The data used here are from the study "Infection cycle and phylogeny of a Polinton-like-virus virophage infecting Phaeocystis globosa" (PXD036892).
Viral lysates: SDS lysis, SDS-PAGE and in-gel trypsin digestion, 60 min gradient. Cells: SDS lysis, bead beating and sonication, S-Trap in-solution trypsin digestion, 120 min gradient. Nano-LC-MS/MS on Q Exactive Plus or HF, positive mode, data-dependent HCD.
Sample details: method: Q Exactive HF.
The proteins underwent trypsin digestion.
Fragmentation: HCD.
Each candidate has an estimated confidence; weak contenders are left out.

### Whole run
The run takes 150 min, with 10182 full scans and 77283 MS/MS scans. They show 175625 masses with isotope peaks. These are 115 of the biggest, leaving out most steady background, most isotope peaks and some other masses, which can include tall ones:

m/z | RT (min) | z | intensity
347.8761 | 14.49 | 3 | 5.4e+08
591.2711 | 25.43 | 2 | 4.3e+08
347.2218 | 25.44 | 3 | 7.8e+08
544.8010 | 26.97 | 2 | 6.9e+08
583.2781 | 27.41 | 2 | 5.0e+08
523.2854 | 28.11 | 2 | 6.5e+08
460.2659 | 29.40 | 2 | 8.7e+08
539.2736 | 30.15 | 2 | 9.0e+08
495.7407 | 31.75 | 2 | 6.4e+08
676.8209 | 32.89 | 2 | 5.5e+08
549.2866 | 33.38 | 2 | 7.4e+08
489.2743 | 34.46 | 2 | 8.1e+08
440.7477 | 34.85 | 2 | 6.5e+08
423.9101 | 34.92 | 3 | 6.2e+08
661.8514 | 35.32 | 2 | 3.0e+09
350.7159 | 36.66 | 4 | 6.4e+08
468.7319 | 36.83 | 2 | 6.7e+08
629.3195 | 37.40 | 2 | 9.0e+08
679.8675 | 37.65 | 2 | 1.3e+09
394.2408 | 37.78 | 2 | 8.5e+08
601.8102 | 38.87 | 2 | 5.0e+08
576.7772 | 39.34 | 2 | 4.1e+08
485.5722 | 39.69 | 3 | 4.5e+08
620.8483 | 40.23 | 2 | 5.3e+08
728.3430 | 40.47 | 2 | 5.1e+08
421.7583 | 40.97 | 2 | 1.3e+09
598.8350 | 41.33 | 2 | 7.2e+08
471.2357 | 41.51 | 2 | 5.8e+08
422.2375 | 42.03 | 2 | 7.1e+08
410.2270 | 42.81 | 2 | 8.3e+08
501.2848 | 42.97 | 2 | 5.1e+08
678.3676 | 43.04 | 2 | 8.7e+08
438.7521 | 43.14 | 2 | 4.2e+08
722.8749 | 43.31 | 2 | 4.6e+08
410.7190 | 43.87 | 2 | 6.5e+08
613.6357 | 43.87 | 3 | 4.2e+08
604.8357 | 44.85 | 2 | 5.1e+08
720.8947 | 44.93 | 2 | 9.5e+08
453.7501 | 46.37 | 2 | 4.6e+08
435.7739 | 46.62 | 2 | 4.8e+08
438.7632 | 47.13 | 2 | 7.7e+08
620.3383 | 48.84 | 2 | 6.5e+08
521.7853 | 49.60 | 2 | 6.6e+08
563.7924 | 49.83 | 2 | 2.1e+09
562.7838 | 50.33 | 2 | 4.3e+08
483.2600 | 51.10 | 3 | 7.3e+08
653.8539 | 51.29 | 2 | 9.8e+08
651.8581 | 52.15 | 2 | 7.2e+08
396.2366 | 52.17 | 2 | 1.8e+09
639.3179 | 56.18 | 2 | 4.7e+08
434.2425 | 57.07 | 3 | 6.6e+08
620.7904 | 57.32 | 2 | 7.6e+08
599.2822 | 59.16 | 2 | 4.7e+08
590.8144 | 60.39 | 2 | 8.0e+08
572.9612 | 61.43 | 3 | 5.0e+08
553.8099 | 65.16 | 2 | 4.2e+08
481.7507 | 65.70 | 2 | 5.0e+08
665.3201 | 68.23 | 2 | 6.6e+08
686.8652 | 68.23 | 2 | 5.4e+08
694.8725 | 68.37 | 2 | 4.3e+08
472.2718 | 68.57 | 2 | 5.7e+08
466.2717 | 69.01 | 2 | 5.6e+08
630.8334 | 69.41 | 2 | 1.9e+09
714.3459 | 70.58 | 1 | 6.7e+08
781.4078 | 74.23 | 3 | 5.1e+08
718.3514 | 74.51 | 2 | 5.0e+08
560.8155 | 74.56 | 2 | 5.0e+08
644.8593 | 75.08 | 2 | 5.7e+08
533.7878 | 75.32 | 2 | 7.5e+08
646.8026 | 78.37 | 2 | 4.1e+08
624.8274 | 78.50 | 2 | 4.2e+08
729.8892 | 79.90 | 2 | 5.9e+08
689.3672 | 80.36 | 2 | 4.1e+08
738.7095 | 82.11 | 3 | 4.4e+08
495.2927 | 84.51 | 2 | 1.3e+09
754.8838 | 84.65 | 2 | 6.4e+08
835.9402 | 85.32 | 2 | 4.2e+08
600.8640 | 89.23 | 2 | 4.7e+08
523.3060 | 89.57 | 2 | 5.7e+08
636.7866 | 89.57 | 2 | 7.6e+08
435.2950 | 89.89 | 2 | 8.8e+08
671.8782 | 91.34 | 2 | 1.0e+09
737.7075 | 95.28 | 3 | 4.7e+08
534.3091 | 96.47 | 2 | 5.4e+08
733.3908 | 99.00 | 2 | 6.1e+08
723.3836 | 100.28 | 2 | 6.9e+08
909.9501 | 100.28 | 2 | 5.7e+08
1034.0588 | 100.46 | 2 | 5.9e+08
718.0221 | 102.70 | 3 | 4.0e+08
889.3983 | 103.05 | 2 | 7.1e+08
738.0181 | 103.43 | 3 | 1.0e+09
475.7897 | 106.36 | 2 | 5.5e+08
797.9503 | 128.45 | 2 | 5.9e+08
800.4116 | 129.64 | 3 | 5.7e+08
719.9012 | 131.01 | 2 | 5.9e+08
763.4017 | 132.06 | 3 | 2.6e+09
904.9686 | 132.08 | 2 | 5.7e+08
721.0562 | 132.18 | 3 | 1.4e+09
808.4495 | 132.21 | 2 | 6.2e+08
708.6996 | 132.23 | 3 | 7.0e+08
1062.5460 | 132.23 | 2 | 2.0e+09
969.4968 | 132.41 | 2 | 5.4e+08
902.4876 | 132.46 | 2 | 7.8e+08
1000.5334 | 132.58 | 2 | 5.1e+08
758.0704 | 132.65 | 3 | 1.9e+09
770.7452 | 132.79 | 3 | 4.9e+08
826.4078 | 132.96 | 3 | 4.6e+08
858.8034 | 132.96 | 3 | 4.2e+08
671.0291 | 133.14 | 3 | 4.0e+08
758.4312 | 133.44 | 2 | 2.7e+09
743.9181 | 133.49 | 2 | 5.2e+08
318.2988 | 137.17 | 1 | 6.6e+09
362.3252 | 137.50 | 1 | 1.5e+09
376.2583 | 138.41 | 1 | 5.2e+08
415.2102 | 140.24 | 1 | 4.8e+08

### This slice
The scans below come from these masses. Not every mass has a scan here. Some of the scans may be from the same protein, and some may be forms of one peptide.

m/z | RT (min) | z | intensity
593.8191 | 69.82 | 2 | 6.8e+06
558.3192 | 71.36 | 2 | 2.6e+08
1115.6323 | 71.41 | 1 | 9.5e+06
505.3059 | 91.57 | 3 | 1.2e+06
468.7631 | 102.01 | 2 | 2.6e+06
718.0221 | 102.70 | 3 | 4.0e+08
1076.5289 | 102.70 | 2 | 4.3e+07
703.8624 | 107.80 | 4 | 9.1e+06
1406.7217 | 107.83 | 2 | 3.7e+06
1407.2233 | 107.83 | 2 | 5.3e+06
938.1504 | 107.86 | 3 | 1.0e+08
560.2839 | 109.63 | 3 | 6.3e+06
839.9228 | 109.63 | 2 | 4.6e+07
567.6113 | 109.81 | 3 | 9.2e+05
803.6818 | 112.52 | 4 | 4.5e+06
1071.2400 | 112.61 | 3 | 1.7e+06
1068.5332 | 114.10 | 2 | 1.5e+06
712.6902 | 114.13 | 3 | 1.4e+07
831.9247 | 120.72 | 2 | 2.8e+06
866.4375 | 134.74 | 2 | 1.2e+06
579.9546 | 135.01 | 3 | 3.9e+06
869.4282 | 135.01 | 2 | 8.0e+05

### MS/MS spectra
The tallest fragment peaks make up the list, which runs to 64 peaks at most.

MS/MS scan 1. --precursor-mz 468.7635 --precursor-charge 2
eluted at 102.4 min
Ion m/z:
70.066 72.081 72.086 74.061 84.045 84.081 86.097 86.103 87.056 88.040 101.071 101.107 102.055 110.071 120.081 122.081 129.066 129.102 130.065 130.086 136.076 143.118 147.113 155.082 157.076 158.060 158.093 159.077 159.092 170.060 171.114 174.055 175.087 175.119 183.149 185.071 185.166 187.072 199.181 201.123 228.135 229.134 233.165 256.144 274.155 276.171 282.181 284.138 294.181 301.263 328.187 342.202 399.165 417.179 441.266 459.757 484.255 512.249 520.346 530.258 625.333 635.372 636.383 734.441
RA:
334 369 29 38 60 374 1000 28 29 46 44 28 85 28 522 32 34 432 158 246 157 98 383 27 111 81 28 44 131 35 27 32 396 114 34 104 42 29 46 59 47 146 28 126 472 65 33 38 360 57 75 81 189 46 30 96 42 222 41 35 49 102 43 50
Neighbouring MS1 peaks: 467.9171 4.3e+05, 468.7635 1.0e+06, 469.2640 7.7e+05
Assignment: W[Oxidation]VDLIFK
Match probability: 90%
Not ruled out: none found
From: Elongation factor Tu, chloroplastic (tufA, R9ZS77, Phaeocystis globosa)
Peak identities: 72.081: imm V, 84.081: imm K-NH3, 86.097: imm L/I, 88.040: imm D, 101.107: imm K, 120.081: imm F, 129.102: y1-H2O, 130.086: y1-NH3, 147.113: y1, 159.092: imm W, 175.087: a1, 274.155: a2, 276.171: y2-H2O, 284.138: b2-H2O, 294.181: y2, 328.187: int VDL, 342.202: int DLI, 399.165: b3-H2O, 417.179: b3, 441.266: int VDLI, 459.757: precursor-H2O 2+, 512.249: b4-H2O, 520.346: y4, 530.258: b4, 625.333: b5-H2O, 635.372: y5, 734.441: y6

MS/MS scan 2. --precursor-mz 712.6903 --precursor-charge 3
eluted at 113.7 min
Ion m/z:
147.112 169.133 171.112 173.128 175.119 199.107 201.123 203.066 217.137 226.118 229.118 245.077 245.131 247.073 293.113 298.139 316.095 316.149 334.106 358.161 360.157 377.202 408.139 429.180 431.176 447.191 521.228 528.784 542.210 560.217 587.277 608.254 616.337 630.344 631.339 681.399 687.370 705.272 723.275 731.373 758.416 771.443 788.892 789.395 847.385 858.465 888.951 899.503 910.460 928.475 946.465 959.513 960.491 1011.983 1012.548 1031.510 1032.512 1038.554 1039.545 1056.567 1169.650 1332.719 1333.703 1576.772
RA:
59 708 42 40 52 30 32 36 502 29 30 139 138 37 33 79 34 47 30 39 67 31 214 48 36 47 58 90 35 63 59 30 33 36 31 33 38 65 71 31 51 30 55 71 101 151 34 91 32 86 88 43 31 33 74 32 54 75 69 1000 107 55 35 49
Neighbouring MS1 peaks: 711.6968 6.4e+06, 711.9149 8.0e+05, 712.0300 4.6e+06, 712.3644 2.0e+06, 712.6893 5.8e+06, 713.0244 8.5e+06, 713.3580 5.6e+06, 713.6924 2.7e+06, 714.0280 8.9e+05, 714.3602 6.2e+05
Assignment: LMDSIDEYIPTPIRDTEK
Match probability: 99%
Not ruled out: none found
From: Elongation factor Tu, chloroplastic (tufA, R9ZS77, Phaeocystis globosa)
Peak identities: 147.112: y1, 171.112: int PT-CO, 173.128: int SI-CO, 199.107: int PT, 201.123: int SI, 203.066: int DS, 217.137: a2, 229.118: int ID, 245.077: int DE, 245.131: b2, 247.073: int MD, 293.113: int EY, 298.139: int DSI-H2O, 316.095: int MDS-H2O, 316.149: int DSI, 334.106: int MDS, 358.161: int IDE, 360.157: b3, 377.202: y3, 408.139: int DEY, 429.180: b4-H2O, 431.176: int DSID, 447.191: b4, 528.784: y9 2+, 731.373: y12 2+, 788.892: y13 2+, 789.395: y13 2+ iso1, 858.465: y7, 888.951: y15 2+, 946.465: y16 2+, 959.513: y8, 1011.983: y17 2+, 1038.554: y9-H2O, 1039.545: y9-NH3, 1056.567: y9, 1169.650: y10, 1332.719: y11, 1576.772: y13

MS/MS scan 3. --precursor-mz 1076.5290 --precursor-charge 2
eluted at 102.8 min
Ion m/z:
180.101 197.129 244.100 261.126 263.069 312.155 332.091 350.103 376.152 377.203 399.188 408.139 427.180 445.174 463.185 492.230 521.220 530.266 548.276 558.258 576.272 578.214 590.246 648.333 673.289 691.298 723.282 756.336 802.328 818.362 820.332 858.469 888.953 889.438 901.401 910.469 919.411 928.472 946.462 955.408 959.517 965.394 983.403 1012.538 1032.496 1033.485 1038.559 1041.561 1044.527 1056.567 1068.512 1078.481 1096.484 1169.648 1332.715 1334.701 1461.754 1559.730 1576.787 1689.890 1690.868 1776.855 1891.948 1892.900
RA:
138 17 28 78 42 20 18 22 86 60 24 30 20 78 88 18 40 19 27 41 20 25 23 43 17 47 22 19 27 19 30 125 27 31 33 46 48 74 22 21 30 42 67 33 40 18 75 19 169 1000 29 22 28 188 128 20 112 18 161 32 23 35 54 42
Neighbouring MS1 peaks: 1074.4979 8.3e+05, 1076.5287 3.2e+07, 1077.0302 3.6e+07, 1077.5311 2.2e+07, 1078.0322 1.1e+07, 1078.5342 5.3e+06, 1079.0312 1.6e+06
Against scan 2, the neutral mass is about 15.99 Da heavier. The peaks in common include scan 2's y7, y8, y9, y10, y11, y13, y15 2+ and y16 2+. Shifted by that mass: scan 2's b2 to 261.126, b3 to 376.152, b4 to 463.185.
Assignment: LM[Oxidation]DSIDEYIPTPIRDTEK
Match probability: 99%
Not ruled out: none found
From: Elongation factor Tu, chloroplastic (tufA, R9ZS77, Phaeocystis globosa)
Peak identities: 197.129: b2-CH4SO, 261.126: b2, 263.069: int M[Oxidation]D, 312.155: b3-CH4SO, 332.091: int M[Oxidation]DS-H2O, 350.103: int M[Oxidation]DS, 376.152: b3, 377.203: y3, 399.188: b4-CH4SO, 408.139: int DEY, 445.174: b4-H2O, 463.185: b4, 492.230: y4, 521.220: int IDEY, 548.276: a5, 558.258: b5-H2O, 576.272: b5, 648.333: y5, 673.289: b6-H2O, 691.298: b6, 756.336: b7-CH4SO, 802.328: b7-H2O, 820.332: b7, 858.469: y7, 888.953: y15 2+, 946.462: y16 2+, 955.408: a8, 959.517: y8, 965.394: b8-H2O, 983.403: b8, 1038.559: y9-H2O, 1044.527: precursor-CH4SO 2+, 1056.567: y9, 1078.481: b9-H2O, 1096.484: b9, 1169.648: y10, 1332.715: y11, 1461.754: y12, 1576.787: y13, 1689.890: y14, 1891.948: y16

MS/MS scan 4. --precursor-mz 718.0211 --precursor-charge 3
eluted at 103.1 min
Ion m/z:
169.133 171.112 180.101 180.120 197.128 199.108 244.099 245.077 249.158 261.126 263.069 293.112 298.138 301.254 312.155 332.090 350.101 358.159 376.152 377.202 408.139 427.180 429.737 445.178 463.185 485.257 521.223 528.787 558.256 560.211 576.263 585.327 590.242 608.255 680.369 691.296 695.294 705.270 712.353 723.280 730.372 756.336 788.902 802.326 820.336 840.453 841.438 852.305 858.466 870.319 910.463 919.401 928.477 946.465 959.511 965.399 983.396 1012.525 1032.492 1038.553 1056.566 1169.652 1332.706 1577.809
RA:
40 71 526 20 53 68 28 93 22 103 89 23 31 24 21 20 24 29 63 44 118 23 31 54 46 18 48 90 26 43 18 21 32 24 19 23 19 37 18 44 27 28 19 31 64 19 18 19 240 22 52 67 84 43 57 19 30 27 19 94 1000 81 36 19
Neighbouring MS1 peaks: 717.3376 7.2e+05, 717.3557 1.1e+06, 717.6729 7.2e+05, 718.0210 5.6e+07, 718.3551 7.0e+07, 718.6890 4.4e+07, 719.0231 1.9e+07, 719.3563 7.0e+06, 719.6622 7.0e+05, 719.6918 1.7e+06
Same neutral mass as scan 3, at another charge and at about the same time. Shared peaks include that scan's b8, y3, y7, y8, y9, y10, y11 and y16 2+.
Assignment: LM[Oxidation]DSIDEYIPTPIRDTEK
Match probability: 99%
Not ruled out: none found
From: Elongation factor Tu, chloroplastic (tufA, R9ZS77, Phaeocystis globosa)
Peak identities: 171.112: int PT-CO, 180.101: y3-H2O 2+, 197.128: b2-CH4SO, 199.108: int PT, 245.077: int DE, 261.126: b2, 263.069: int M[Oxidation]D, 293.112: int EY, 312.155: b3-CH4SO, 332.090: int M[Oxidation]DS-H2O, 350.101: int M[Oxidation]DS, 358.159: int IDE, 376.152: b3, 377.202: y3, 408.139: int DEY, 429.737: y7 2+, 445.178: b4-H2O, 463.185: b4, 521.223: int IDEY, 528.787: y9 2+, 558.256: b5-H2O, 576.263: b5, 585.327: y10 2+, 680.369: int PTPIRD, 691.296: b6, 756.336: b7-CH4SO, 788.902: y13 2+, 802.326: b7-H2O, 820.336: b7, 840.453: y7-H2O, 841.438: y7-NH3, 858.466: y7, 919.401: b8-CH4SO, 946.465: y16 2+, 959.511: y8, 983.396: b8, 1032.492: b9-CH4SO, 1038.553: y9-H2O, 1056.566: y9, 1169.652: y10, 1332.706: y11

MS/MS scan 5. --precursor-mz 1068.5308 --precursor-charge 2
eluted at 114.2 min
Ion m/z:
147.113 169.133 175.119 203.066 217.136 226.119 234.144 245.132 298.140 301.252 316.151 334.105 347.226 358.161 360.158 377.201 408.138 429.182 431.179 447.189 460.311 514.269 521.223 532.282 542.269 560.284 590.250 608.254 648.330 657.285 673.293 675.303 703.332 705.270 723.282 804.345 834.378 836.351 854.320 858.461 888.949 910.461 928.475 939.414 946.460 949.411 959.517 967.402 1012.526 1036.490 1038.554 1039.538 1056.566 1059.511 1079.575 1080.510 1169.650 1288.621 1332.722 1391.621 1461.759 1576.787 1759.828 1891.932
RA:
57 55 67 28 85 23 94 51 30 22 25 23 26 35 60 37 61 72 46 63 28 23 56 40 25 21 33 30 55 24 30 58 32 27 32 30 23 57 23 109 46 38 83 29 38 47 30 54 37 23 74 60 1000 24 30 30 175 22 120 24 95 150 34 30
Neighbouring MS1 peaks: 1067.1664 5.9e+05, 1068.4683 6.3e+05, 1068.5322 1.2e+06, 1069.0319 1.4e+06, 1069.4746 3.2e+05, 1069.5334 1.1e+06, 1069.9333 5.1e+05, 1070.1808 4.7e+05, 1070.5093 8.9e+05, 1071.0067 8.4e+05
The same neutral mass as scan 2, at another charge and at about the same time. The peaks in common include that scan's y7, y8, y9, y10, y11, y13, y15 2+ and y16 2+.
Assignment: LMDSIDEYIPTPIRDTEK
Match probability: 99%
Not ruled out: none found
From: Elongation factor Tu, chloroplastic (tufA, R9ZS77, Phaeocystis globosa)
Peak identities: 147.113: y1, 203.066: int DS, 217.136: a2, 245.132: b2, 298.140: int DSI-H2O, 316.151: int DSI, 334.105: int MDS, 358.161: int IDE, 360.158: b3, 377.201: y3, 408.138: int DEY, 429.182: b4-H2O, 431.179: int DSID, 447.189: b4, 521.223: int IDEY, 532.282: a5, 542.269: b5-H2O, 560.284: b5, 648.330: y5, 657.285: b6-H2O, 675.303: b6, 804.345: b7, 858.461: y7, 888.949: y15 2+, 939.414: a8, 946.460: y16 2+, 949.411: b8-H2O, 959.517: y8, 967.402: b8, 1038.554: y9-H2O, 1039.538: y9-NH3, 1056.566: y9, 1059.511: precursor-H2O 2+, 1080.510: b9, 1169.650: y10, 1332.722: y11, 1461.759: y12, 1576.787: y13, 1759.828: b15, 1891.932: y16

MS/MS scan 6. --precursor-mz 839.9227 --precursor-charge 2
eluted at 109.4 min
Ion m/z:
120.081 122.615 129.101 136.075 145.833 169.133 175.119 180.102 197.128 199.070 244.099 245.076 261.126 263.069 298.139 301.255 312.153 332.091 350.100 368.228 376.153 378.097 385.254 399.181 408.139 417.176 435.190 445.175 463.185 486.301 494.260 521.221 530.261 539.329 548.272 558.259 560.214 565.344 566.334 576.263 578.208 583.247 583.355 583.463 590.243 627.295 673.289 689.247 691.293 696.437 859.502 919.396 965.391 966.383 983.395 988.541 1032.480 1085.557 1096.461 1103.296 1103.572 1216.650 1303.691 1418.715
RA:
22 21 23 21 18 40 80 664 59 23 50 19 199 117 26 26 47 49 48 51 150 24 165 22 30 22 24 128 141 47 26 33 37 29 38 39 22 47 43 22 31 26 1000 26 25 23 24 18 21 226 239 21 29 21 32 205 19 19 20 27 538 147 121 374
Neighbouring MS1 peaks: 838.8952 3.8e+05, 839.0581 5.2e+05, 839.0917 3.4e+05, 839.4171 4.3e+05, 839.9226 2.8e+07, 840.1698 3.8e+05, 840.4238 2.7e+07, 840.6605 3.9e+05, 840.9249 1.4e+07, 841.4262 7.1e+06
Compared with scan 4, the neutral mass is about 473.21 Da lighter. Shared peaks include scan 4's b2, b3, b4, b5, b6 and b8. Shifted by that mass: that scan's y7 to 385.254 (y3 here), y8 to 486.301 (y4 here), y9 to 583.355 (y5 here), y10 to 696.437 (y6 here), y11 to 859.502 (y7 here).
Assignment: LM[Oxidation]DSIDEYIPTPIR
Match probability: 99%
Not ruled out: none found
From: Elongation factor Tu, chloroplastic (tufA, R9ZS77, Phaeocystis globosa)
Peak identities: 136.075: imm Y, 175.119: y1, 197.128: b2-CH4SO, 245.076: int DE, 261.126: b2, 263.069: int M[Oxidation]D, 312.153: b3-CH4SO, 332.091: int M[Oxidation]DS-H2O, 350.100: int M[Oxidation]DS, 368.228: y3-NH3, 376.153: b3, 385.254: y3, 408.139: int DEY, 435.190: a4, 445.175: b4-H2O, 463.185: b4, 486.301: y4, 521.221: int IDEY, 548.272: a5, 558.259: b5-H2O, 565.344: y5-H2O, 566.334: y5-NH3, 576.263: b5, 583.355: y5, 627.295: b6-CH4SO, 673.289: b6-H2O, 691.293: b6, 696.437: y6, 859.502: y7, 919.396: b8-CH4SO, 965.391: b8-H2O, 983.395: b8, 988.541: y8, 1032.480: b9-CH4SO, 1085.557: y9-H2O, 1103.572: y9, 1216.650: y10, 1303.691: y11, 1418.715: y12

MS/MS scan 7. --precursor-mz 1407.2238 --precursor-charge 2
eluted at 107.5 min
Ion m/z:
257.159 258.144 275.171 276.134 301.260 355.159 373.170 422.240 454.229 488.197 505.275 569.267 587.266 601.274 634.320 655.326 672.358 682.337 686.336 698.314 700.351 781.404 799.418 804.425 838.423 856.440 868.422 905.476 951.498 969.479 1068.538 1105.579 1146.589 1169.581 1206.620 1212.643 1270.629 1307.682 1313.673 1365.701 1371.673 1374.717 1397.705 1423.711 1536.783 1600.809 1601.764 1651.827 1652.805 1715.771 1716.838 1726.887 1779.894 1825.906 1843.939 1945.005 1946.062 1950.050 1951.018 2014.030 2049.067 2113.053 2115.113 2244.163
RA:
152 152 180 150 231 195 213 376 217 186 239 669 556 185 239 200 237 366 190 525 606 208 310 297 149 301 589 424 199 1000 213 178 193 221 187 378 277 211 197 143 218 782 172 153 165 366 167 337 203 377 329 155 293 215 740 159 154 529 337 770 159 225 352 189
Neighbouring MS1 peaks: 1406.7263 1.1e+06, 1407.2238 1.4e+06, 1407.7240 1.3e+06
Assignment: VGDTVDIVGLKDTQTTTVTGIEM[Oxidation]FQK via the M+1 peak
Match probability: 99%
Not ruled out: none found
From: Elongation factor Tu, chloroplastic (tufA, R9ZS77, Phaeocystis globosa)
Peak identities: 257.159: y2-H2O, 258.144: y2-NH3, 275.171: y2, 276.134: int FQ, 355.159: b4-H2O, 373.170: b4, 422.240: y3, 454.229: b5-H2O, 505.275: y4-CH4SO, 569.267: y4, 587.266: b6, 634.320: y5-CH4SO, 672.358: a7, 682.337: b7-H2O, 698.314: y5, 700.351: b7, 781.404: b8-H2O, 799.418: b8, 804.425: y7-CH4SO, 838.423: b9-H2O, 856.440: b9, 868.422: y7, 905.476: y8-CH4SO, 951.498: b10-H2O, 969.479: y8, 1068.538: y9, 1105.579: y10-CH4SO, 1169.581: y10, 1212.643: b12, 1270.629: y11, 1307.682: y12-CH4SO, 1313.673: b13, 1371.673: y12, 1374.717: precursor-CH4SO 2+, 1397.705: precursor-H2O 2+, 1536.783: y14-CH4SO, 1600.809: y14, 1726.887: b17-H2O, 1825.906: y16-H2O, 1843.939: b18, 1945.005: b19, 2014.030: y18, 2113.053: y19, 2115.113: b21, 2244.163: b22

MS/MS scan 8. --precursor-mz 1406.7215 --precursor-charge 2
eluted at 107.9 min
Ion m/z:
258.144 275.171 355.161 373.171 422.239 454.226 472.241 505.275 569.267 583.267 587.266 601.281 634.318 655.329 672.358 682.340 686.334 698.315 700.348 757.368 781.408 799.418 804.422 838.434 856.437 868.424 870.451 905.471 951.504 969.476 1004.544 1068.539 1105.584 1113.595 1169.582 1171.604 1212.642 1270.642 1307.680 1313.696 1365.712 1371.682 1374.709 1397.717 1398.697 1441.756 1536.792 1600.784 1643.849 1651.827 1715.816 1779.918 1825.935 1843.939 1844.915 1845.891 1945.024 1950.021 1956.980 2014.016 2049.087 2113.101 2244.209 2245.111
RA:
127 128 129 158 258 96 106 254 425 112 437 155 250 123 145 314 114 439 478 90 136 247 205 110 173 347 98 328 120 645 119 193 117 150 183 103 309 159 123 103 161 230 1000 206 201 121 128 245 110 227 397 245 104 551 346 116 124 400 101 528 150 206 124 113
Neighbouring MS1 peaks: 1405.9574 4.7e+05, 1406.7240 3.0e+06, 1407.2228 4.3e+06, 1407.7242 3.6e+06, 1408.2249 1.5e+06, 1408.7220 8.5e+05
Assignment: VGDTVDIVGLKDTQTTTVTGIEM[Oxidation]FQK
Match probability: 99%
Not ruled out: none found
From: Elongation factor Tu, chloroplastic (tufA, R9ZS77, Phaeocystis globosa)
Peak identities: 258.144: y2-NH3, 275.171: y2, 355.161: b4-H2O, 373.171: b4, 422.239: y3, 454.226: b5-H2O, 472.241: b5, 505.275: y4-CH4SO, 569.267: y4, 587.266: b6, 634.318: y5-CH4SO, 672.358: a7, 682.340: b7-H2O, 698.315: y5, 700.348: b7, 781.408: b8-H2O, 799.418: b8, 804.422: y7-CH4SO, 838.434: b9-H2O, 856.437: b9, 868.424: y7, 905.471: y8-CH4SO, 951.504: b10-H2O, 969.476: y8, 1004.544: y9-CH4SO, 1068.539: y9, 1105.584: y10-CH4SO, 1113.595: y20 2+, 1169.582: y10, 1212.642: b12, 1270.642: y11, 1307.680: y12-CH4SO, 1313.696: b13, 1371.682: y12, 1374.709: precursor-CH4SO 2+, 1397.717: precursor-H2O 2+, 1441.756: b14, 1536.792: y14-CH4SO, 1600.784: y14, 1643.849: b16, 1715.816: y15, 1779.918: y16-CH4SO, 1825.935: b18-H2O, 1843.939: b18, 1945.024: b19, 1950.021: y18-CH4SO, 1956.980: y17, 2014.016: y18, 2049.087: y19-CH4SO, 2113.101: y19

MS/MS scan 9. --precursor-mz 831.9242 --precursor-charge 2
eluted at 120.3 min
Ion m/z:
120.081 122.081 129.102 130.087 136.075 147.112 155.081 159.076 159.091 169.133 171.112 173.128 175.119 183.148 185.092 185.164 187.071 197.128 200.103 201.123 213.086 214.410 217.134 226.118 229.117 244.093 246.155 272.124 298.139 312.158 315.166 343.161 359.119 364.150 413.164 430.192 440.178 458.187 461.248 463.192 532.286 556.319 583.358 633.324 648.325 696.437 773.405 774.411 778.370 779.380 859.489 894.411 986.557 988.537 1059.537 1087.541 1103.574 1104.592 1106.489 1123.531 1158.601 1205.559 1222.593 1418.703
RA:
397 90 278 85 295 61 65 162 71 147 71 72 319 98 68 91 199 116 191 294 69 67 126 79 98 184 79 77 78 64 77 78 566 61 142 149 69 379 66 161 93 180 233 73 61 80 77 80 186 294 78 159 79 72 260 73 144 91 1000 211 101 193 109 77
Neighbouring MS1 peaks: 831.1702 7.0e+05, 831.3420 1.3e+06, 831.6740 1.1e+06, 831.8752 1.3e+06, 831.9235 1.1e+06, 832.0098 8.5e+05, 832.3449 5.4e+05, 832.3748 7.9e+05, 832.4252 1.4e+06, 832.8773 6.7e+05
Against scan 6, this peptide measures about 16.00 Da lighter. Recurring here: that scan's y1, y5, y6, y7, y8, y9 and y12.
Assignment: LMDSIDEYIPTPIR
Match probability: 90%
Not ruled out: none found
From: Elongation factor Tu, chloroplastic (tufA, R9ZS77, Phaeocystis globosa)
Peak identities: 136.075: imm Y, 175.119: y1, 217.134: a2, 583.358: y5, 696.437: y6, 859.489: y7, 988.537: y8, 1103.574: y9, 1418.703: y12

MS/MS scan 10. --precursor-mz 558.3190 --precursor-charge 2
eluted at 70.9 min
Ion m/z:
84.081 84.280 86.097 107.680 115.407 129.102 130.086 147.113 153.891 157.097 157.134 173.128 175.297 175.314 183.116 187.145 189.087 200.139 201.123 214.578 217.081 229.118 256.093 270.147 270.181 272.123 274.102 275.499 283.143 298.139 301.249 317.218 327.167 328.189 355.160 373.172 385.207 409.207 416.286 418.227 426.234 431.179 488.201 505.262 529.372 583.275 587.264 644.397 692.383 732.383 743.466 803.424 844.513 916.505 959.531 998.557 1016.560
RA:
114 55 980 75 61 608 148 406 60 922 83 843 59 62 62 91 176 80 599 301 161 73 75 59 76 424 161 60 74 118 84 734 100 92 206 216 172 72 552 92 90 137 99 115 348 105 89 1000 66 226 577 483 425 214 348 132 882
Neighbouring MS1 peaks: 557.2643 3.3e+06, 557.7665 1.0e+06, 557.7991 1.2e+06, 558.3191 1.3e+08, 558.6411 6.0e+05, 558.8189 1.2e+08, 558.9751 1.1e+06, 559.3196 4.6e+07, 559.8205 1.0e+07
Compared with scan 8, the neutral mass is about 1696.81 Da lighter. Recurring here: scan 8's b4 and b6. Shifted by that mass: scan 8's y18 to 317.218 (y3 here), y19 to 416.286 (y4 here).
Assignment: VGDTVDIVGLK
Match probability: 99%
Not ruled out: none found
From: Elongation factor Tu, chloroplastic (tufA, R9ZS77, Phaeocystis globosa)
Peak identities: 84.081: imm K-NH3, 86.097: imm L/I, 129.102: a2, 130.086: y1-NH3, 147.113: y1, 157.097: b2, 189.087: int DT-CO, 217.081: int DT, 229.118: int DI, 256.093: int GDT-H2O, 270.181: int IVG, 272.123: b3, 274.102: int GDT, 317.218: y3, 328.189: int VDI, 355.160: b4-H2O, 373.172: b4, 385.207: int DIVG, 416.286: y4, 431.179: int DTVD, 529.372: y5, 587.264: b6, 644.397: y6, 743.466: y7, 844.513: y8, 959.531: y9, 998.557: y10-H2O, 1016.560: y10
Likely also present: SLIANLSAAEK, 2+, precursor 558.82. Ions: 201.123: b2, 418.227: y4, 505.262: y5, 732.383: y7, 803.424: y8, 916.505: y9

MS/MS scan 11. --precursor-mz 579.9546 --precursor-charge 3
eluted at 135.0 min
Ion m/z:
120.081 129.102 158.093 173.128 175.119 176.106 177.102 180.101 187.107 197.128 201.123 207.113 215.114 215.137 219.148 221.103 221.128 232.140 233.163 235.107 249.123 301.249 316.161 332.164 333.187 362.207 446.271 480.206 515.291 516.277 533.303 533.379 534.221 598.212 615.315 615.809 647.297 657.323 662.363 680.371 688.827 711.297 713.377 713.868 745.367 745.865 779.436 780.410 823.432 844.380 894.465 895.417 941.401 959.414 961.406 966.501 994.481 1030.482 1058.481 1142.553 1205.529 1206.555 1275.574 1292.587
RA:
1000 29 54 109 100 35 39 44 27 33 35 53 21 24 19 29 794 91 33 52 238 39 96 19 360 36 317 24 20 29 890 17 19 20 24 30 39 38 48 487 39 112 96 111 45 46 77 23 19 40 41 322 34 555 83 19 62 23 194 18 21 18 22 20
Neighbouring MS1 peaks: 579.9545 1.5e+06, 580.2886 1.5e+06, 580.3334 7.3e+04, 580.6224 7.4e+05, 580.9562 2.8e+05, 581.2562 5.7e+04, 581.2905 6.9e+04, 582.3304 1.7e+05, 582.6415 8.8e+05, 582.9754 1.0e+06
Assignment: TFLM[Oxidation]AIEDVFSITGR plus a sodium ion in place of a proton (+21.982 Da), site not determined
Match probability: 90%
Not ruled out: none found
From: Elongation factor Tu, chloroplastic (tufA, R9ZS77, Phaeocystis globosa)
Peak identities: 120.081: imm F, 158.093: y1-NH3, 173.128: int SI-CO, 175.119: y1, 197.128: int IT-H2O, 201.123: int SI, 207.113: int FS-CO, 215.114: y2-NH3, 215.137: int IT, 221.128: a2, 232.140: y2, 235.107: int FS, 249.123: b2, 316.161: y3-NH3, 332.164: int LM[Oxidation]A, 333.187: y3, 362.207: b3, 446.271: y4, 515.291: y5-H2O, 516.277: y5-NH3, 533.303: y5, 615.315: y11 2+, 662.363: y6-H2O, 680.371: y6, 688.827: y12 2+, 745.367: y13 2+, 745.865: y13 2+ iso1, 779.436: y7, 844.380: b7, 894.465: y8, 895.417: b8-CH4SO, 941.401: b8-H2O, 959.414: b8, 994.481: b9-CH4SO, 1030.482: a9, 1058.481: b9, 1292.587: b11

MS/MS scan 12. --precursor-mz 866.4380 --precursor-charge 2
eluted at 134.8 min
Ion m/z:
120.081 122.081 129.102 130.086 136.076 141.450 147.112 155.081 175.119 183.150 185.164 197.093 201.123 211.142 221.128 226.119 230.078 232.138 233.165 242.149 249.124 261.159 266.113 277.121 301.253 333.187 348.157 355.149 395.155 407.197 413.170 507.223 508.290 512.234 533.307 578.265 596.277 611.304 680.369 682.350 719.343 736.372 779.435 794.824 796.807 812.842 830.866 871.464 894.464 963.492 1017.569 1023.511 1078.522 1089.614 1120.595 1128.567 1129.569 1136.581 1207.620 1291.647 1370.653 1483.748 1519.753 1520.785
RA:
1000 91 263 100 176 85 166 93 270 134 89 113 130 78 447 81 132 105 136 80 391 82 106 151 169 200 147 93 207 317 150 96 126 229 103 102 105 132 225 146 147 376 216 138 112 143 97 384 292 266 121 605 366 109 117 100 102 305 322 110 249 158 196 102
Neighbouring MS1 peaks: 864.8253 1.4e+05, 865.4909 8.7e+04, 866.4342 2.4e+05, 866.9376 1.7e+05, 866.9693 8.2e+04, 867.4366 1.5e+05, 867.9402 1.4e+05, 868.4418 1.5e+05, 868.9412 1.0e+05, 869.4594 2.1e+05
Against scan 11, this peptide measures about 5.98 Da lighter. Recurring here: scan 11's b2, y1, y2, y3, y5, y6, y7 and y8.
Assignment: TFLM[Dioxidation]AIEDVFSITGR
Match probability: 90%
Not ruled out: none found
From: Elongation factor Tu, chloroplastic (tufA, R9ZS77, Phaeocystis globosa)
Peak identities: 120.081: imm F, 175.119: y1, 201.123: int SI, 221.128: a2, 232.138: y2, 233.165: int FL-CO, 249.124: b2, 261.159: int FL, 277.121: int LM[Dioxidation], 333.187: y3, 348.157: int LM[Dioxidation]A, 507.223: b4-H2O, 533.307: y5, 578.265: b5-H2O, 596.277: b5, 680.369: y6, 779.435: y7, 894.464: y8, 1023.511: y9, 1136.581: y10, 1207.620: y11, 1370.653: y12, 1483.748: y13

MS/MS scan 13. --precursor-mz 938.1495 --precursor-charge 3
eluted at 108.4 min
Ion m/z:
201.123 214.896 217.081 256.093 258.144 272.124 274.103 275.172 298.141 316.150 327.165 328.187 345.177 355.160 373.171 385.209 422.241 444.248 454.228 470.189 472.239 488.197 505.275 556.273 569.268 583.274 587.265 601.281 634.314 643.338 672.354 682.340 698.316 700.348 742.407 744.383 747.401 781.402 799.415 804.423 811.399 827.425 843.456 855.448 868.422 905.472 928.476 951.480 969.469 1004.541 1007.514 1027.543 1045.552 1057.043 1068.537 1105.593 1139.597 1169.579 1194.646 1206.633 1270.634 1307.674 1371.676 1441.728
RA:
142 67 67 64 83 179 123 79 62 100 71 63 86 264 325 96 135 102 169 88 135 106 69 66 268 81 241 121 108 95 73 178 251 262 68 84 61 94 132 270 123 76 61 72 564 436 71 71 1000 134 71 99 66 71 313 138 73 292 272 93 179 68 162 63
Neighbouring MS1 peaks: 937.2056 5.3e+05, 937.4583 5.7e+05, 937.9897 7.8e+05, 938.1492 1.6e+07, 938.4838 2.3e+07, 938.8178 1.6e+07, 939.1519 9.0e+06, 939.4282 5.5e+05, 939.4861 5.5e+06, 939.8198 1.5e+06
Same neutral mass as scan 8, in a different charge state. Recurring here: scan 8's y4, y5, y7, y8, y9, y10, y11 and y12.
Assignment: VGDTVDIVGLKDTQTTTVTGIEM[Oxidation]FQK
Match probability: 99%
Not ruled out: none found
From: Elongation factor Tu, chloroplastic (tufA, R9ZS77, Phaeocystis globosa)
Peak identities: 201.123: int TV, 217.081: int DT, 256.093: int GDT-H2O, 258.144: y2-NH3, 272.124: b3, 274.103: int GDT, 275.172: y2, 298.141: int DTV-H2O, 316.150: int DTV, 328.187: int VDI, 345.177: a4, 355.160: b4-H2O, 373.171: b4, 385.209: int DIVG, 422.241: y3, 454.228: b5-H2O, 472.239: b5, 505.275: y4-CH4SO, 569.268: y4, 587.265: b6, 634.314: y5-CH4SO, 672.354: a7, 682.340: b7-H2O, 698.316: y5, 700.348: b7, 747.401: y6-CH4SO, 781.402: b8-H2O, 799.415: b8, 804.423: y7-CH4SO, 811.399: y6, 868.422: y7, 905.472: y8-CH4SO, 969.469: y8, 1004.541: y9-CH4SO, 1007.514: y18 2+, 1057.043: y19 2+, 1068.537: y9, 1105.593: y10-CH4SO, 1169.579: y10, 1194.646: b12-H2O, 1206.633: y11-CH4SO, 1270.634: y11, 1307.674: y12-CH4SO, 1371.676: y12

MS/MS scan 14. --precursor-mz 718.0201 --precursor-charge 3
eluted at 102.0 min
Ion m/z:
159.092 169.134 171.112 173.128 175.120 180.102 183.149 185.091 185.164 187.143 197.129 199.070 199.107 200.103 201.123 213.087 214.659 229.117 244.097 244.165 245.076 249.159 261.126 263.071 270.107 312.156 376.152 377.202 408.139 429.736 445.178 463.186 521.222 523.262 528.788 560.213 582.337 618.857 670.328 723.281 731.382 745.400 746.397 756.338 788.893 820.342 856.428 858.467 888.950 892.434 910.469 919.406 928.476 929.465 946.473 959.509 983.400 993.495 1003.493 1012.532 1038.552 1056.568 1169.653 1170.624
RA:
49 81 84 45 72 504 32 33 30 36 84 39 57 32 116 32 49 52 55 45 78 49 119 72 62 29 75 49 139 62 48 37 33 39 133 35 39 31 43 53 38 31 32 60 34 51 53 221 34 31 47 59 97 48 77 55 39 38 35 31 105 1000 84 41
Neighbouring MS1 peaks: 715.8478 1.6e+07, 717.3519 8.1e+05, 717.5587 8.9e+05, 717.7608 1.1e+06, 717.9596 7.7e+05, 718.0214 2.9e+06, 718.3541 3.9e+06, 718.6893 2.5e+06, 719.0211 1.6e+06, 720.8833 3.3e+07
The same precursor as scan 4. Recurring here: that scan's y7, y7 2+, y8, y9, y9 2+, y10, y13 2+ and y16 2+.
Assignment: LM[Oxidation]DSIDEYIPTPIRDTEK
Match probability: 99%
Not ruled out: none found
From: Elongation factor Tu, chloroplastic (tufA, R9ZS77, Phaeocystis globosa)
Peak identities: 171.112: int PT-CO, 173.128: int SI-CO, 180.102: y3-H2O 2+, 197.129: b2-CH4SO, 199.107: int PT, 201.123: int SI, 229.117: int ID, 245.076: int DE, 261.126: b2, 263.071: int M[Oxidation]D, 312.156: b3-CH4SO, 376.152: b3, 377.202: y3, 408.139: int DEY, 429.736: y7 2+, 445.178: b4-H2O, 463.186: b4, 521.222: int IDEY, 528.788: y9 2+, 731.382: y12 2+, 756.338: b7-CH4SO, 788.893: y13 2+, 820.342: b7, 858.467: y7, 888.950: y15 2+, 919.406: b8-CH4SO, 946.473: y16 2+, 959.509: y8, 983.400: b8, 1038.552: y9-H2O, 1056.568: y9, 1169.653: y10

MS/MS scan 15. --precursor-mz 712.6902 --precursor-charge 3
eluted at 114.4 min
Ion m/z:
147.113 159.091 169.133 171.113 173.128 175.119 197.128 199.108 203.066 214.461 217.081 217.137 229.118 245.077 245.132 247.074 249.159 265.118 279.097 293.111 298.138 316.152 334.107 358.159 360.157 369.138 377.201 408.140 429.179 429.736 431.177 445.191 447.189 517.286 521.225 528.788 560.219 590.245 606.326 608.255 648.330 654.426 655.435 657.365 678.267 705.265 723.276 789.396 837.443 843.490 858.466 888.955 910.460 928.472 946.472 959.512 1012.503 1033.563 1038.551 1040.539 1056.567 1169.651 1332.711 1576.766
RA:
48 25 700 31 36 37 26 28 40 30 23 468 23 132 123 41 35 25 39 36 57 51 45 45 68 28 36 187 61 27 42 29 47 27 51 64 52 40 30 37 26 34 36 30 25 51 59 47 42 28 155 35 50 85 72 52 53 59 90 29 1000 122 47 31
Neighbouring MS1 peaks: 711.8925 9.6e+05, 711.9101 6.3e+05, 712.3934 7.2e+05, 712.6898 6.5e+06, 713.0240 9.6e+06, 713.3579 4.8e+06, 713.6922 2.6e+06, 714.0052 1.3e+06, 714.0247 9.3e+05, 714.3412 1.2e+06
The same precursor as scan 2. Shared peaks include that scan's y8, y9, y9 2+, y10, y11, y13, y15 2+ and y16 2+.
Assignment: LMDSIDEYIPTPIRDTEK
Match probability: 99%
Not ruled out: none found
From: Elongation factor Tu, chloroplastic (tufA, R9ZS77, Phaeocystis globosa)
Peak identities: 147.113: y1, 171.113: int PT-CO, 199.108: int PT, 203.066: int DS, 217.081: int DT, 217.137: a2, 229.118: int ID, 245.077: int DE, 245.132: b2, 247.074: int MD, 265.118: int EY-CO, 293.111: int EY, 316.152: y5-NH3 2+, 334.107: int MDS, 358.159: int IDE, 360.157: b3, 377.201: y3, 408.140: int DEY, 429.179: b4-H2O, 429.736: y7 2+, 431.177: int DSID, 445.191: int SIDE, 447.189: b4, 521.225: int IDEY, 528.788: y9 2+, 648.330: y5, 858.466: y7, 888.955: y15 2+, 946.472: y16 2+, 959.512: y8, 1038.551: y9-H2O, 1056.567: y9, 1169.651: y10, 1332.711: y11, 1576.766: y13

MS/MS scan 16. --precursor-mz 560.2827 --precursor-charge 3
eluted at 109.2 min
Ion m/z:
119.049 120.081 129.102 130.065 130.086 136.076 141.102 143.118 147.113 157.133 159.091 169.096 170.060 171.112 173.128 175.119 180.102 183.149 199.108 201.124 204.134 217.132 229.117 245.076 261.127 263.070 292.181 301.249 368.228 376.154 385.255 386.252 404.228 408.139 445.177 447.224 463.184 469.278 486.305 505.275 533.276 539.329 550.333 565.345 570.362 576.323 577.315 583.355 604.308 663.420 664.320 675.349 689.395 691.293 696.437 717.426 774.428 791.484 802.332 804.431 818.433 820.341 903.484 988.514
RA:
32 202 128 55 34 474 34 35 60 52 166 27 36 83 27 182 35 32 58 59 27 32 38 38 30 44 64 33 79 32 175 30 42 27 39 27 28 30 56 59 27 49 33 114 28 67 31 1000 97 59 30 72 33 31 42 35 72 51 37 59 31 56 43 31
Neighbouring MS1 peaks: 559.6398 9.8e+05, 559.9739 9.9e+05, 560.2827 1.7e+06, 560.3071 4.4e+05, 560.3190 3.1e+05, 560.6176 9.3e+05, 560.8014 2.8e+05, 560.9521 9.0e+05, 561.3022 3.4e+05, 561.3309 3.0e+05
The same neutral mass as scan 6, at another charge and at about the same time. Recurring here: scan 6's b3, b4, b6, y1, y3, y4, y5 and y6.
Assignment: LM[Oxidation]DSIDEYIPTPIR
Match probability: 99%
Not ruled out: none found
From: Elongation factor Tu, chloroplastic (tufA, R9ZS77, Phaeocystis globosa)
Peak identities: 136.076: imm Y, 171.112: int PT-CO, 173.128: int SI-CO, 175.119: y1, 199.108: int PT, 201.124: int SI, 229.117: int ID, 245.076: int DE, 261.127: b2, 263.070: int M[Oxidation]D, 292.181: y5 2+, 368.228: y3-NH3, 376.154: b3, 385.255: y3, 408.139: int DEY, 445.177: b4-H2O, 463.184: b4, 469.278: y4-NH3, 486.305: y4, 565.345: y5-H2O, 583.355: y5, 691.293: b6, 696.437: y6, 802.332: b7-H2O, 820.341: b7

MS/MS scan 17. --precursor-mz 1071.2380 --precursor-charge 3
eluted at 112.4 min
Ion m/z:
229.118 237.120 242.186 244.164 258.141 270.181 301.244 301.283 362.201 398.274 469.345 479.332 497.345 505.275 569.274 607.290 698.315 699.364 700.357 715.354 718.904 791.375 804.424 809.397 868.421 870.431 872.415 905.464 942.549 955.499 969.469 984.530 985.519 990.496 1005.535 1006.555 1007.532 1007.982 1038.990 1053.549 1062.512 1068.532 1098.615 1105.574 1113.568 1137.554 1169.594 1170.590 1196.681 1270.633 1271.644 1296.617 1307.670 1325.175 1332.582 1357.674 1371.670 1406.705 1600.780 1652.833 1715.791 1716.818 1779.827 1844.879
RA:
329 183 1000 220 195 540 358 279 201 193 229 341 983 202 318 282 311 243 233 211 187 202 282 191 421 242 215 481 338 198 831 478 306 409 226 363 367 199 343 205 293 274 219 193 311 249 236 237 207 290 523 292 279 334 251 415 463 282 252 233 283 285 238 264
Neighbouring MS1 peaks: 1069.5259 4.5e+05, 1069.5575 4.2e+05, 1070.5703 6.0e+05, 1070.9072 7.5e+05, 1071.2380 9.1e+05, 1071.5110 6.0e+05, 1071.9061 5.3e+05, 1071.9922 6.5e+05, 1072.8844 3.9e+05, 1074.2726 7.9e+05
Assignment: GVIKVGDTVDIVGLKDTQTTTVTGIEM[Oxidation]FQK via the M+2 peak
Match probability: 75%
Not ruled out: GVIKVGDTVDIVGLKDTQ[Deamidated]TTTVTGIEM[Oxidation]FQK via the M+1 peak (25%)
From: Elongation factor Tu, chloroplastic (tufA, R9ZS77, Phaeocystis globosa)
Peak identities for the first candidate: 229.118: int DI, 242.186: a3, 258.141: y2-NH3, 270.181: b3, 398.274: b4, 469.345: a5, 479.332: b5-H2O, 497.345: b5, 505.275: y4-CH4SO, 569.274: y4, 698.315: y5, 804.424: y7-CH4SO, 868.421: y7, 905.464: y8-CH4SO, 969.469: y8, 984.530: b10, 1068.532: y9, 1113.568: y20 2+, 1169.594: y10, 1170.590: y10 iso1, 1196.681: b12, 1270.633: y11, 1271.644: y11 iso1, 1307.670: y12-CH4SO, 1371.670: y12, 1406.705: y26 2+, 1600.780: y14, 1715.791: y15

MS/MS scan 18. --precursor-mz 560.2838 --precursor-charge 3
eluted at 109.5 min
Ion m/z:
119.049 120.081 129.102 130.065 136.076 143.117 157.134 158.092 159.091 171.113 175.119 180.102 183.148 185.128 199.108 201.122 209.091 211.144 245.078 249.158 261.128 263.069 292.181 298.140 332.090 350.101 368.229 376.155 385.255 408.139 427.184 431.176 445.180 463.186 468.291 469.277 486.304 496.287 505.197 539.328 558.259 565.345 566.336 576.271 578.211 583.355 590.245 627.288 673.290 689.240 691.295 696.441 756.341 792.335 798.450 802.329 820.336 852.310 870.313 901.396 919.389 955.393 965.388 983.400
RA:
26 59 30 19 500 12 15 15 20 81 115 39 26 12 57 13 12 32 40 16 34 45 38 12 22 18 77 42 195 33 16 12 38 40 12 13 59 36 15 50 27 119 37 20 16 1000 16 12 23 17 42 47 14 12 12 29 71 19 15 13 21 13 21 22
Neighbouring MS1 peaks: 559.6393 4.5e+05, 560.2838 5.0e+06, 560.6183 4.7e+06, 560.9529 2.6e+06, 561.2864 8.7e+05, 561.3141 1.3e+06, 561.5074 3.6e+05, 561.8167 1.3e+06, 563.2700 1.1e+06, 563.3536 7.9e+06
The same neutral mass as scan 6, in a different charge state and at about the same time. Recurring here: scan 6's b5, b6, b8, y1, y3, y4, y5 and y6.
Assignment: LM[Oxidation]DSIDEYIPTPIR
Match probability: 99%
Not ruled out: none found
From: Elongation factor Tu, chloroplastic (tufA, R9ZS77, Phaeocystis globosa)
Peak identities: 136.076: imm Y, 158.092: y1-NH3, 171.113: int PT-CO, 175.119: y1, 183.148: int IP-CO, 199.108: int PT, 201.122: int SI, 211.144: int IP, 245.078: int DE, 261.128: b2, 263.069: int M[Oxidation]D, 292.181: y5 2+, 332.090: int M[Oxidation]DS-H2O, 350.101: int M[Oxidation]DS, 368.229: y3-NH3, 376.155: b3, 385.255: y3, 408.139: int DEY, 431.176: int DSID, 445.180: b4-H2O, 463.186: b4, 468.291: y4-H2O, 469.277: y4-NH3, 486.304: y4, 558.259: b5-H2O, 565.345: y5-H2O, 566.336: y5-NH3, 576.271: b5, 583.355: y5, 673.290: b6-H2O, 691.295: b6, 696.441: y6, 756.341: b7-CH4SO, 802.329: b7-H2O, 820.336: b7, 965.388: b8-H2O, 983.400: b8

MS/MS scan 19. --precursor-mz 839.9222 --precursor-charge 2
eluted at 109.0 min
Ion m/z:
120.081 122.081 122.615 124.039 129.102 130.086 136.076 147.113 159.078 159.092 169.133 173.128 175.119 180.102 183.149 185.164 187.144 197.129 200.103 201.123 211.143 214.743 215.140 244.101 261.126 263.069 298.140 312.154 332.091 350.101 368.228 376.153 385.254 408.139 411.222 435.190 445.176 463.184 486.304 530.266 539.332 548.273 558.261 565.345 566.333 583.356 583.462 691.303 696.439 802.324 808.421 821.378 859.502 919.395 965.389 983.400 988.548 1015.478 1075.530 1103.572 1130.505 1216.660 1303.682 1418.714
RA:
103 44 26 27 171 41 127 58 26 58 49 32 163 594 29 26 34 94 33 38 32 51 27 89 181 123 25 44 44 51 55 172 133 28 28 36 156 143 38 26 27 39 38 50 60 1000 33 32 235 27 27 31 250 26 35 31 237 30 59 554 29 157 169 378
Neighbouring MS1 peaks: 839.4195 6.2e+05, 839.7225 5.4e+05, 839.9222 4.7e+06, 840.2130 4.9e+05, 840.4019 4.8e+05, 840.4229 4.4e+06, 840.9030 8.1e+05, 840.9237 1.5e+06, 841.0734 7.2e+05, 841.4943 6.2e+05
The same neutral mass as scan 18, in a different charge state. Recurring here: that scan's b3, b4, b8, y1, y3, y4, y5 and y6.
Assignment: LM[Oxidation]DSIDEYIPTPIR
Match probability: 99%
Not ruled out: none found
From: Elongation factor Tu, chloroplastic (tufA, R9ZS77, Phaeocystis globosa)
Peak identities: 136.076: imm Y, 173.128: int SI-CO, 175.119: y1, 183.149: int IP-CO, 197.129: b2-CH4SO, 201.123: int SI, 211.143: int IP, 261.126: b2, 263.069: int M[Oxidation]D, 312.154: b3-CH4SO, 332.091: int M[Oxidation]DS-H2O, 350.101: int M[Oxidation]DS, 368.228: y3-NH3, 376.153: b3, 385.254: y3, 408.139: int DEY, 435.190: a4, 445.176: b4-H2O, 463.184: b4, 486.304: y4, 558.261: b5-H2O, 565.345: y5-H2O, 566.333: y5-NH3, 583.356: y5, 696.439: y6, 802.324: b7-H2O, 859.502: y7, 965.389: b8-H2O, 983.400: b8, 988.548: y8, 1103.572: y9, 1216.660: y10, 1303.682: y11, 1418.714: y12

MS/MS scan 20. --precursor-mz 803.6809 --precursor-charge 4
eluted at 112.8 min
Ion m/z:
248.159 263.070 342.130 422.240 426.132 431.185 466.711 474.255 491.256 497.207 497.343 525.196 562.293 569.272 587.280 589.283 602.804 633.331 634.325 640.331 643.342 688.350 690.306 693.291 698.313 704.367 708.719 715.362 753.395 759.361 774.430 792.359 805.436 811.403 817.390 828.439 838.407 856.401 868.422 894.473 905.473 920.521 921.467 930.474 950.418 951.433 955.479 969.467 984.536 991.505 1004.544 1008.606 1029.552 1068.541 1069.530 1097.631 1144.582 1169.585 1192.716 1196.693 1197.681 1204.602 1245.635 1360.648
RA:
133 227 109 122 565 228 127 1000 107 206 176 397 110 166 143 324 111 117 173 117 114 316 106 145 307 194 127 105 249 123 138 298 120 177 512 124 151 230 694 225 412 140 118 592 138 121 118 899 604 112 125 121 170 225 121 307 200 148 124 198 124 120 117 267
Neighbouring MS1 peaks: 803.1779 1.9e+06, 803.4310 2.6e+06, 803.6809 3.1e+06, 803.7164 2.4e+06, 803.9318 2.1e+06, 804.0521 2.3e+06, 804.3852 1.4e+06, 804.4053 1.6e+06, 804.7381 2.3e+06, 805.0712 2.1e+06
Assignment: GVIKVGDTVDIVGLKDTQTTTVTGIEM[Oxidation]FQK via the M+2 peak
Match probability: 85%
Not ruled out: none found
From: Elongation factor Tu, chloroplastic (tufA, R9ZS77, Phaeocystis globosa)
Peak identities: 422.240: y3, 497.343: b5, 569.272: y4, 698.313: y5, 811.403: y6, 868.422: y7, 905.473: y8-CH4SO, 969.467: y8, 984.536: b10, 1004.544: y9-CH4SO, 1068.541: y9, 1097.631: b11, 1169.585: y10, 1196.693: b12

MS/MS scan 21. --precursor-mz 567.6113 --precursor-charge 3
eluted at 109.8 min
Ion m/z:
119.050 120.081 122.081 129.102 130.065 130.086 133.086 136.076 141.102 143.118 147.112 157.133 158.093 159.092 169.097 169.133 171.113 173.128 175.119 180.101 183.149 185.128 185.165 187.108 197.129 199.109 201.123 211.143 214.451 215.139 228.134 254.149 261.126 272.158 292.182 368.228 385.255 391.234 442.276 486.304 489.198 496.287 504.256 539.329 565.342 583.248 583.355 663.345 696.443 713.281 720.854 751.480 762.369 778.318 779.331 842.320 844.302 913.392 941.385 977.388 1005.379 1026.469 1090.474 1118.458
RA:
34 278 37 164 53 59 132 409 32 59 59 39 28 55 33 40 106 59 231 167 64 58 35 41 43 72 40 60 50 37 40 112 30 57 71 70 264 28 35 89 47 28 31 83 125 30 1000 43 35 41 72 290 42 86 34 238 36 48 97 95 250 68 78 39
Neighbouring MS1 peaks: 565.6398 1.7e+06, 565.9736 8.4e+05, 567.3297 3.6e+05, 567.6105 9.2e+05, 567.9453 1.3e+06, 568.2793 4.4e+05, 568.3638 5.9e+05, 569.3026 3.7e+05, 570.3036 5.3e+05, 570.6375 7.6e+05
Relative to scan 6, this peptide measures about 21.98 Da heavier. Recurring here: that scan's b2, y1, y3, y4, y5 and y6. Moved by the same mass: that scan's b6 to 713.281, b8 to 1005.379.
Assignment: LM[Oxidation]DSIDEYIPTPIR with a sodium ion in place of a proton (+21.982 Da); the site is not settled
Match probability: 90%
Not ruled out: none found
From: Elongation factor Tu, chloroplastic (tufA, R9ZS77, Phaeocystis globosa)
Peak identities: 136.076: imm Y, 158.093: y1-NH3, 171.113: int PT-CO, 173.128: int SI-CO, 175.119: y1, 183.149: int IP-CO, 197.129: b2-CH4SO, 199.109: int PT, 201.123: int SI, 211.143: int IP, 261.126: b2, 292.182: y5 2+, 368.228: y3-NH3, 385.255: y3, 486.304: y4, 565.342: y5-H2O, 583.355: y5, 663.345: y11 2+, 696.443: y6, 713.281: b6, 720.854: y12 2+, 778.318: b7-CH4SO, 842.320: b7, 941.385: b8-CH4SO, 977.388: a8, 1005.379: b8, 1090.474: a9, 1118.458: b9

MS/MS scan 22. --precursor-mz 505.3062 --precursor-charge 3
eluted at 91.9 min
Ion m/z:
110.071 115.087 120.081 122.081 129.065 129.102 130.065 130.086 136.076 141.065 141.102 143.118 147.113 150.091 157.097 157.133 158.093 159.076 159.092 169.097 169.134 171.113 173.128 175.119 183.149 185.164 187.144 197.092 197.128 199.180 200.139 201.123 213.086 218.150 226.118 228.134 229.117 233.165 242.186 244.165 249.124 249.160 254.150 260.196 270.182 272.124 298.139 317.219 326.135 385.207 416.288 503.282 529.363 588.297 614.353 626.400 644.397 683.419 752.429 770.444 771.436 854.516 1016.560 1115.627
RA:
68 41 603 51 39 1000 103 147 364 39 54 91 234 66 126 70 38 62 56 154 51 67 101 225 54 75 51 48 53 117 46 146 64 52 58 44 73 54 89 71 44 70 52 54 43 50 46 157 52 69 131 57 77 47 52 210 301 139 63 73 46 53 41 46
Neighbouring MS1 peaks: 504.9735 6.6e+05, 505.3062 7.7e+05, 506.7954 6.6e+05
Assignment: GVIKVGDTVDIVGLK via the M+1 peak
Match probability: 99%
Not ruled out: none found
From: Elongation factor Tu, chloroplastic (tufA, R9ZS77, Phaeocystis globosa)
Peak identities: 129.102: a2, 130.086: y1-NH3, 143.118: int GL-CO, 147.113: y1, 157.097: b2, 171.113: int GL, 173.128: int TV-CO, 201.123: int TV, 229.117: int DI, 242.186: a3, 260.196: y2, 270.182: b3, 272.124: int VGD, 317.219: y3, 385.207: int DIVG, 416.288: y4, 529.363: y5, 644.397: y6, 752.429: b8-H2O, 770.444: b8, 1016.560: y10, 1115.627: y11

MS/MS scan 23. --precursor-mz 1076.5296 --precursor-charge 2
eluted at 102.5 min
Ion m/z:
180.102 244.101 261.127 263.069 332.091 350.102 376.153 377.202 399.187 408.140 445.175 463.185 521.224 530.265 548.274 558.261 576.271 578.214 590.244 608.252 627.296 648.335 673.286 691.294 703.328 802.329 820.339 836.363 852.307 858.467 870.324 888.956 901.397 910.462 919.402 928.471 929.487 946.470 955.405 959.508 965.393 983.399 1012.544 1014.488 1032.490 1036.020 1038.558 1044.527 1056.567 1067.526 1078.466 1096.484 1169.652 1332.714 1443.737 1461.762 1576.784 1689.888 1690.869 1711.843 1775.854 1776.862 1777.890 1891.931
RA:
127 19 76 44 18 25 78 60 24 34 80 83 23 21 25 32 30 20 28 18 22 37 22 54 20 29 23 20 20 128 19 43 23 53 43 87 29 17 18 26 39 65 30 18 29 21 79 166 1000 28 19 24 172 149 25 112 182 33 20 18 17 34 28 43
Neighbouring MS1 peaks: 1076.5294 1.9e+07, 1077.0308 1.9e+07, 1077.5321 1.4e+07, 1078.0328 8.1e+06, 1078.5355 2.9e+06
Same precursor as scan 3 and at about the same time. Recurring here: scan 3's y9, y10, y11, y12, y13, y15 2+, y16 and y16 2+.
Assignment: LM[Oxidation]DSIDEYIPTPIRDTEK
Match probability: 99%
Not ruled out: none found
From: Elongation factor Tu, chloroplastic (tufA, R9ZS77, Phaeocystis globosa)
Peak identities: 261.127: b2, 263.069: int M[Oxidation]D, 332.091: int M[Oxidation]DS-H2O, 350.102: int M[Oxidation]DS, 376.153: b3, 377.202: y3, 399.187: b4-CH4SO, 408.140: int DEY, 445.175: b4-H2O, 463.185: b4, 521.224: int IDEY, 548.274: a5, 558.261: b5-H2O, 576.271: b5, 627.296: b6-CH4SO, 648.335: y5, 673.286: b6-H2O, 691.294: b6, 802.329: b7-H2O, 820.339: b7, 858.467: y7, 888.956: y15 2+, 919.402: b8-CH4SO, 946.470: y16 2+, 955.405: a8, 959.508: y8, 965.393: b8-H2O, 983.399: b8, 1032.490: b9-CH4SO, 1038.558: y9-H2O, 1044.527: precursor-CH4SO 2+, 1056.567: y9, 1067.526: precursor-H2O 2+, 1078.466: b9-H2O, 1096.484: b9, 1169.652: y10, 1332.714: y11, 1443.737: y12-H2O, 1461.762: y12, 1576.784: y13, 1711.843: b15-CH4SO, 1775.854: b15, 1776.862: b15 iso1, 1891.931: y16

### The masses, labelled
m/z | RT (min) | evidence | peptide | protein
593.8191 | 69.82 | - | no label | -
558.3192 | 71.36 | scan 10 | VGDTVDIVGLK | tufA
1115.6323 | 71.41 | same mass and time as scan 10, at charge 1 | VGDTVDIVGLK | tufA
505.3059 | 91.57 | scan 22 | GVIKVGDTVDIVGLK via the M+1 peak | tufA
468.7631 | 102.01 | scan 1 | W[Oxidation]VDLIFK | tufA
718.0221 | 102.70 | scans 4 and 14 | LM[Oxidation]DSIDEYIPTPIRDTEK | tufA
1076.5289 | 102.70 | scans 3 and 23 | LM[Oxidation]DSIDEYIPTPIRDTEK | tufA
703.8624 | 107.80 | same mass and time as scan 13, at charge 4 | VGDTVDIVGLKDTQTTTVTGIEM[Oxidation]FQK | tufA
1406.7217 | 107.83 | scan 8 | VGDTVDIVGLKDTQTTTVTGIEM[Oxidation]FQK | tufA
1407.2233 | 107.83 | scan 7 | VGDTVDIVGLKDTQTTTVTGIEM[Oxidation]FQK via the M+1 peak | tufA
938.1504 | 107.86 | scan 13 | VGDTVDIVGLKDTQTTTVTGIEM[Oxidation]FQK | tufA
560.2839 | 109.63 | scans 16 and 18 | LM[Oxidation]DSIDEYIPTPIR | tufA
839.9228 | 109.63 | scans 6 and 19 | LM[Oxidation]DSIDEYIPTPIR | tufA
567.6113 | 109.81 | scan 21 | LM[Oxidation]DSIDEYIPTPIR with a sodium ion in place of a proton (+21.982 Da); the site is not settled | tufA
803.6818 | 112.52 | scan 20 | GVIKVGDTVDIVGLKDTQTTTVTGIEM[Oxidation]FQK via the M+2 peak | tufA
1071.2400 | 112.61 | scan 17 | GVIKVGDTVDIVGLKDTQTTTVTGIEM[Oxidation]FQK via the M+2 peak (uncertain) | tufA
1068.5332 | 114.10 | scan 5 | LMDSIDEYIPTPIRDTEK | tufA
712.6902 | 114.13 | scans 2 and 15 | LMDSIDEYIPTPIRDTEK | tufA
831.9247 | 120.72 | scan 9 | LMDSIDEYIPTPIR | tufA
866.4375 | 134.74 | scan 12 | TFLM[Dioxidation]AIEDVFSITGR | tufA
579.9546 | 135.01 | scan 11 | TFLM[Oxidation]AIEDVFSITGR and a sodium ion in place of a proton (+21.982 Da), position not fixed by the fragments | tufA
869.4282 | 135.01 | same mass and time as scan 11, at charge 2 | TFLM[Oxidation]AIEDVFSITGR + a sodium ion in place of a proton (+21.982 Da) (site open) | tufA

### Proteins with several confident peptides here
- Scans 1, 2, 3, 4, 5, 6, 7, 8, 9, 10, 11, 12, 13, 14, 15, 16, 17, 18, 19, 20, 21, 22 and 23: 8 peptides of Elongation factor Tu, chloroplastic (tufA, R9ZS77, Phaeocystis globosa). These scans cover residues 194-233 and 244-273 of its 408 residues.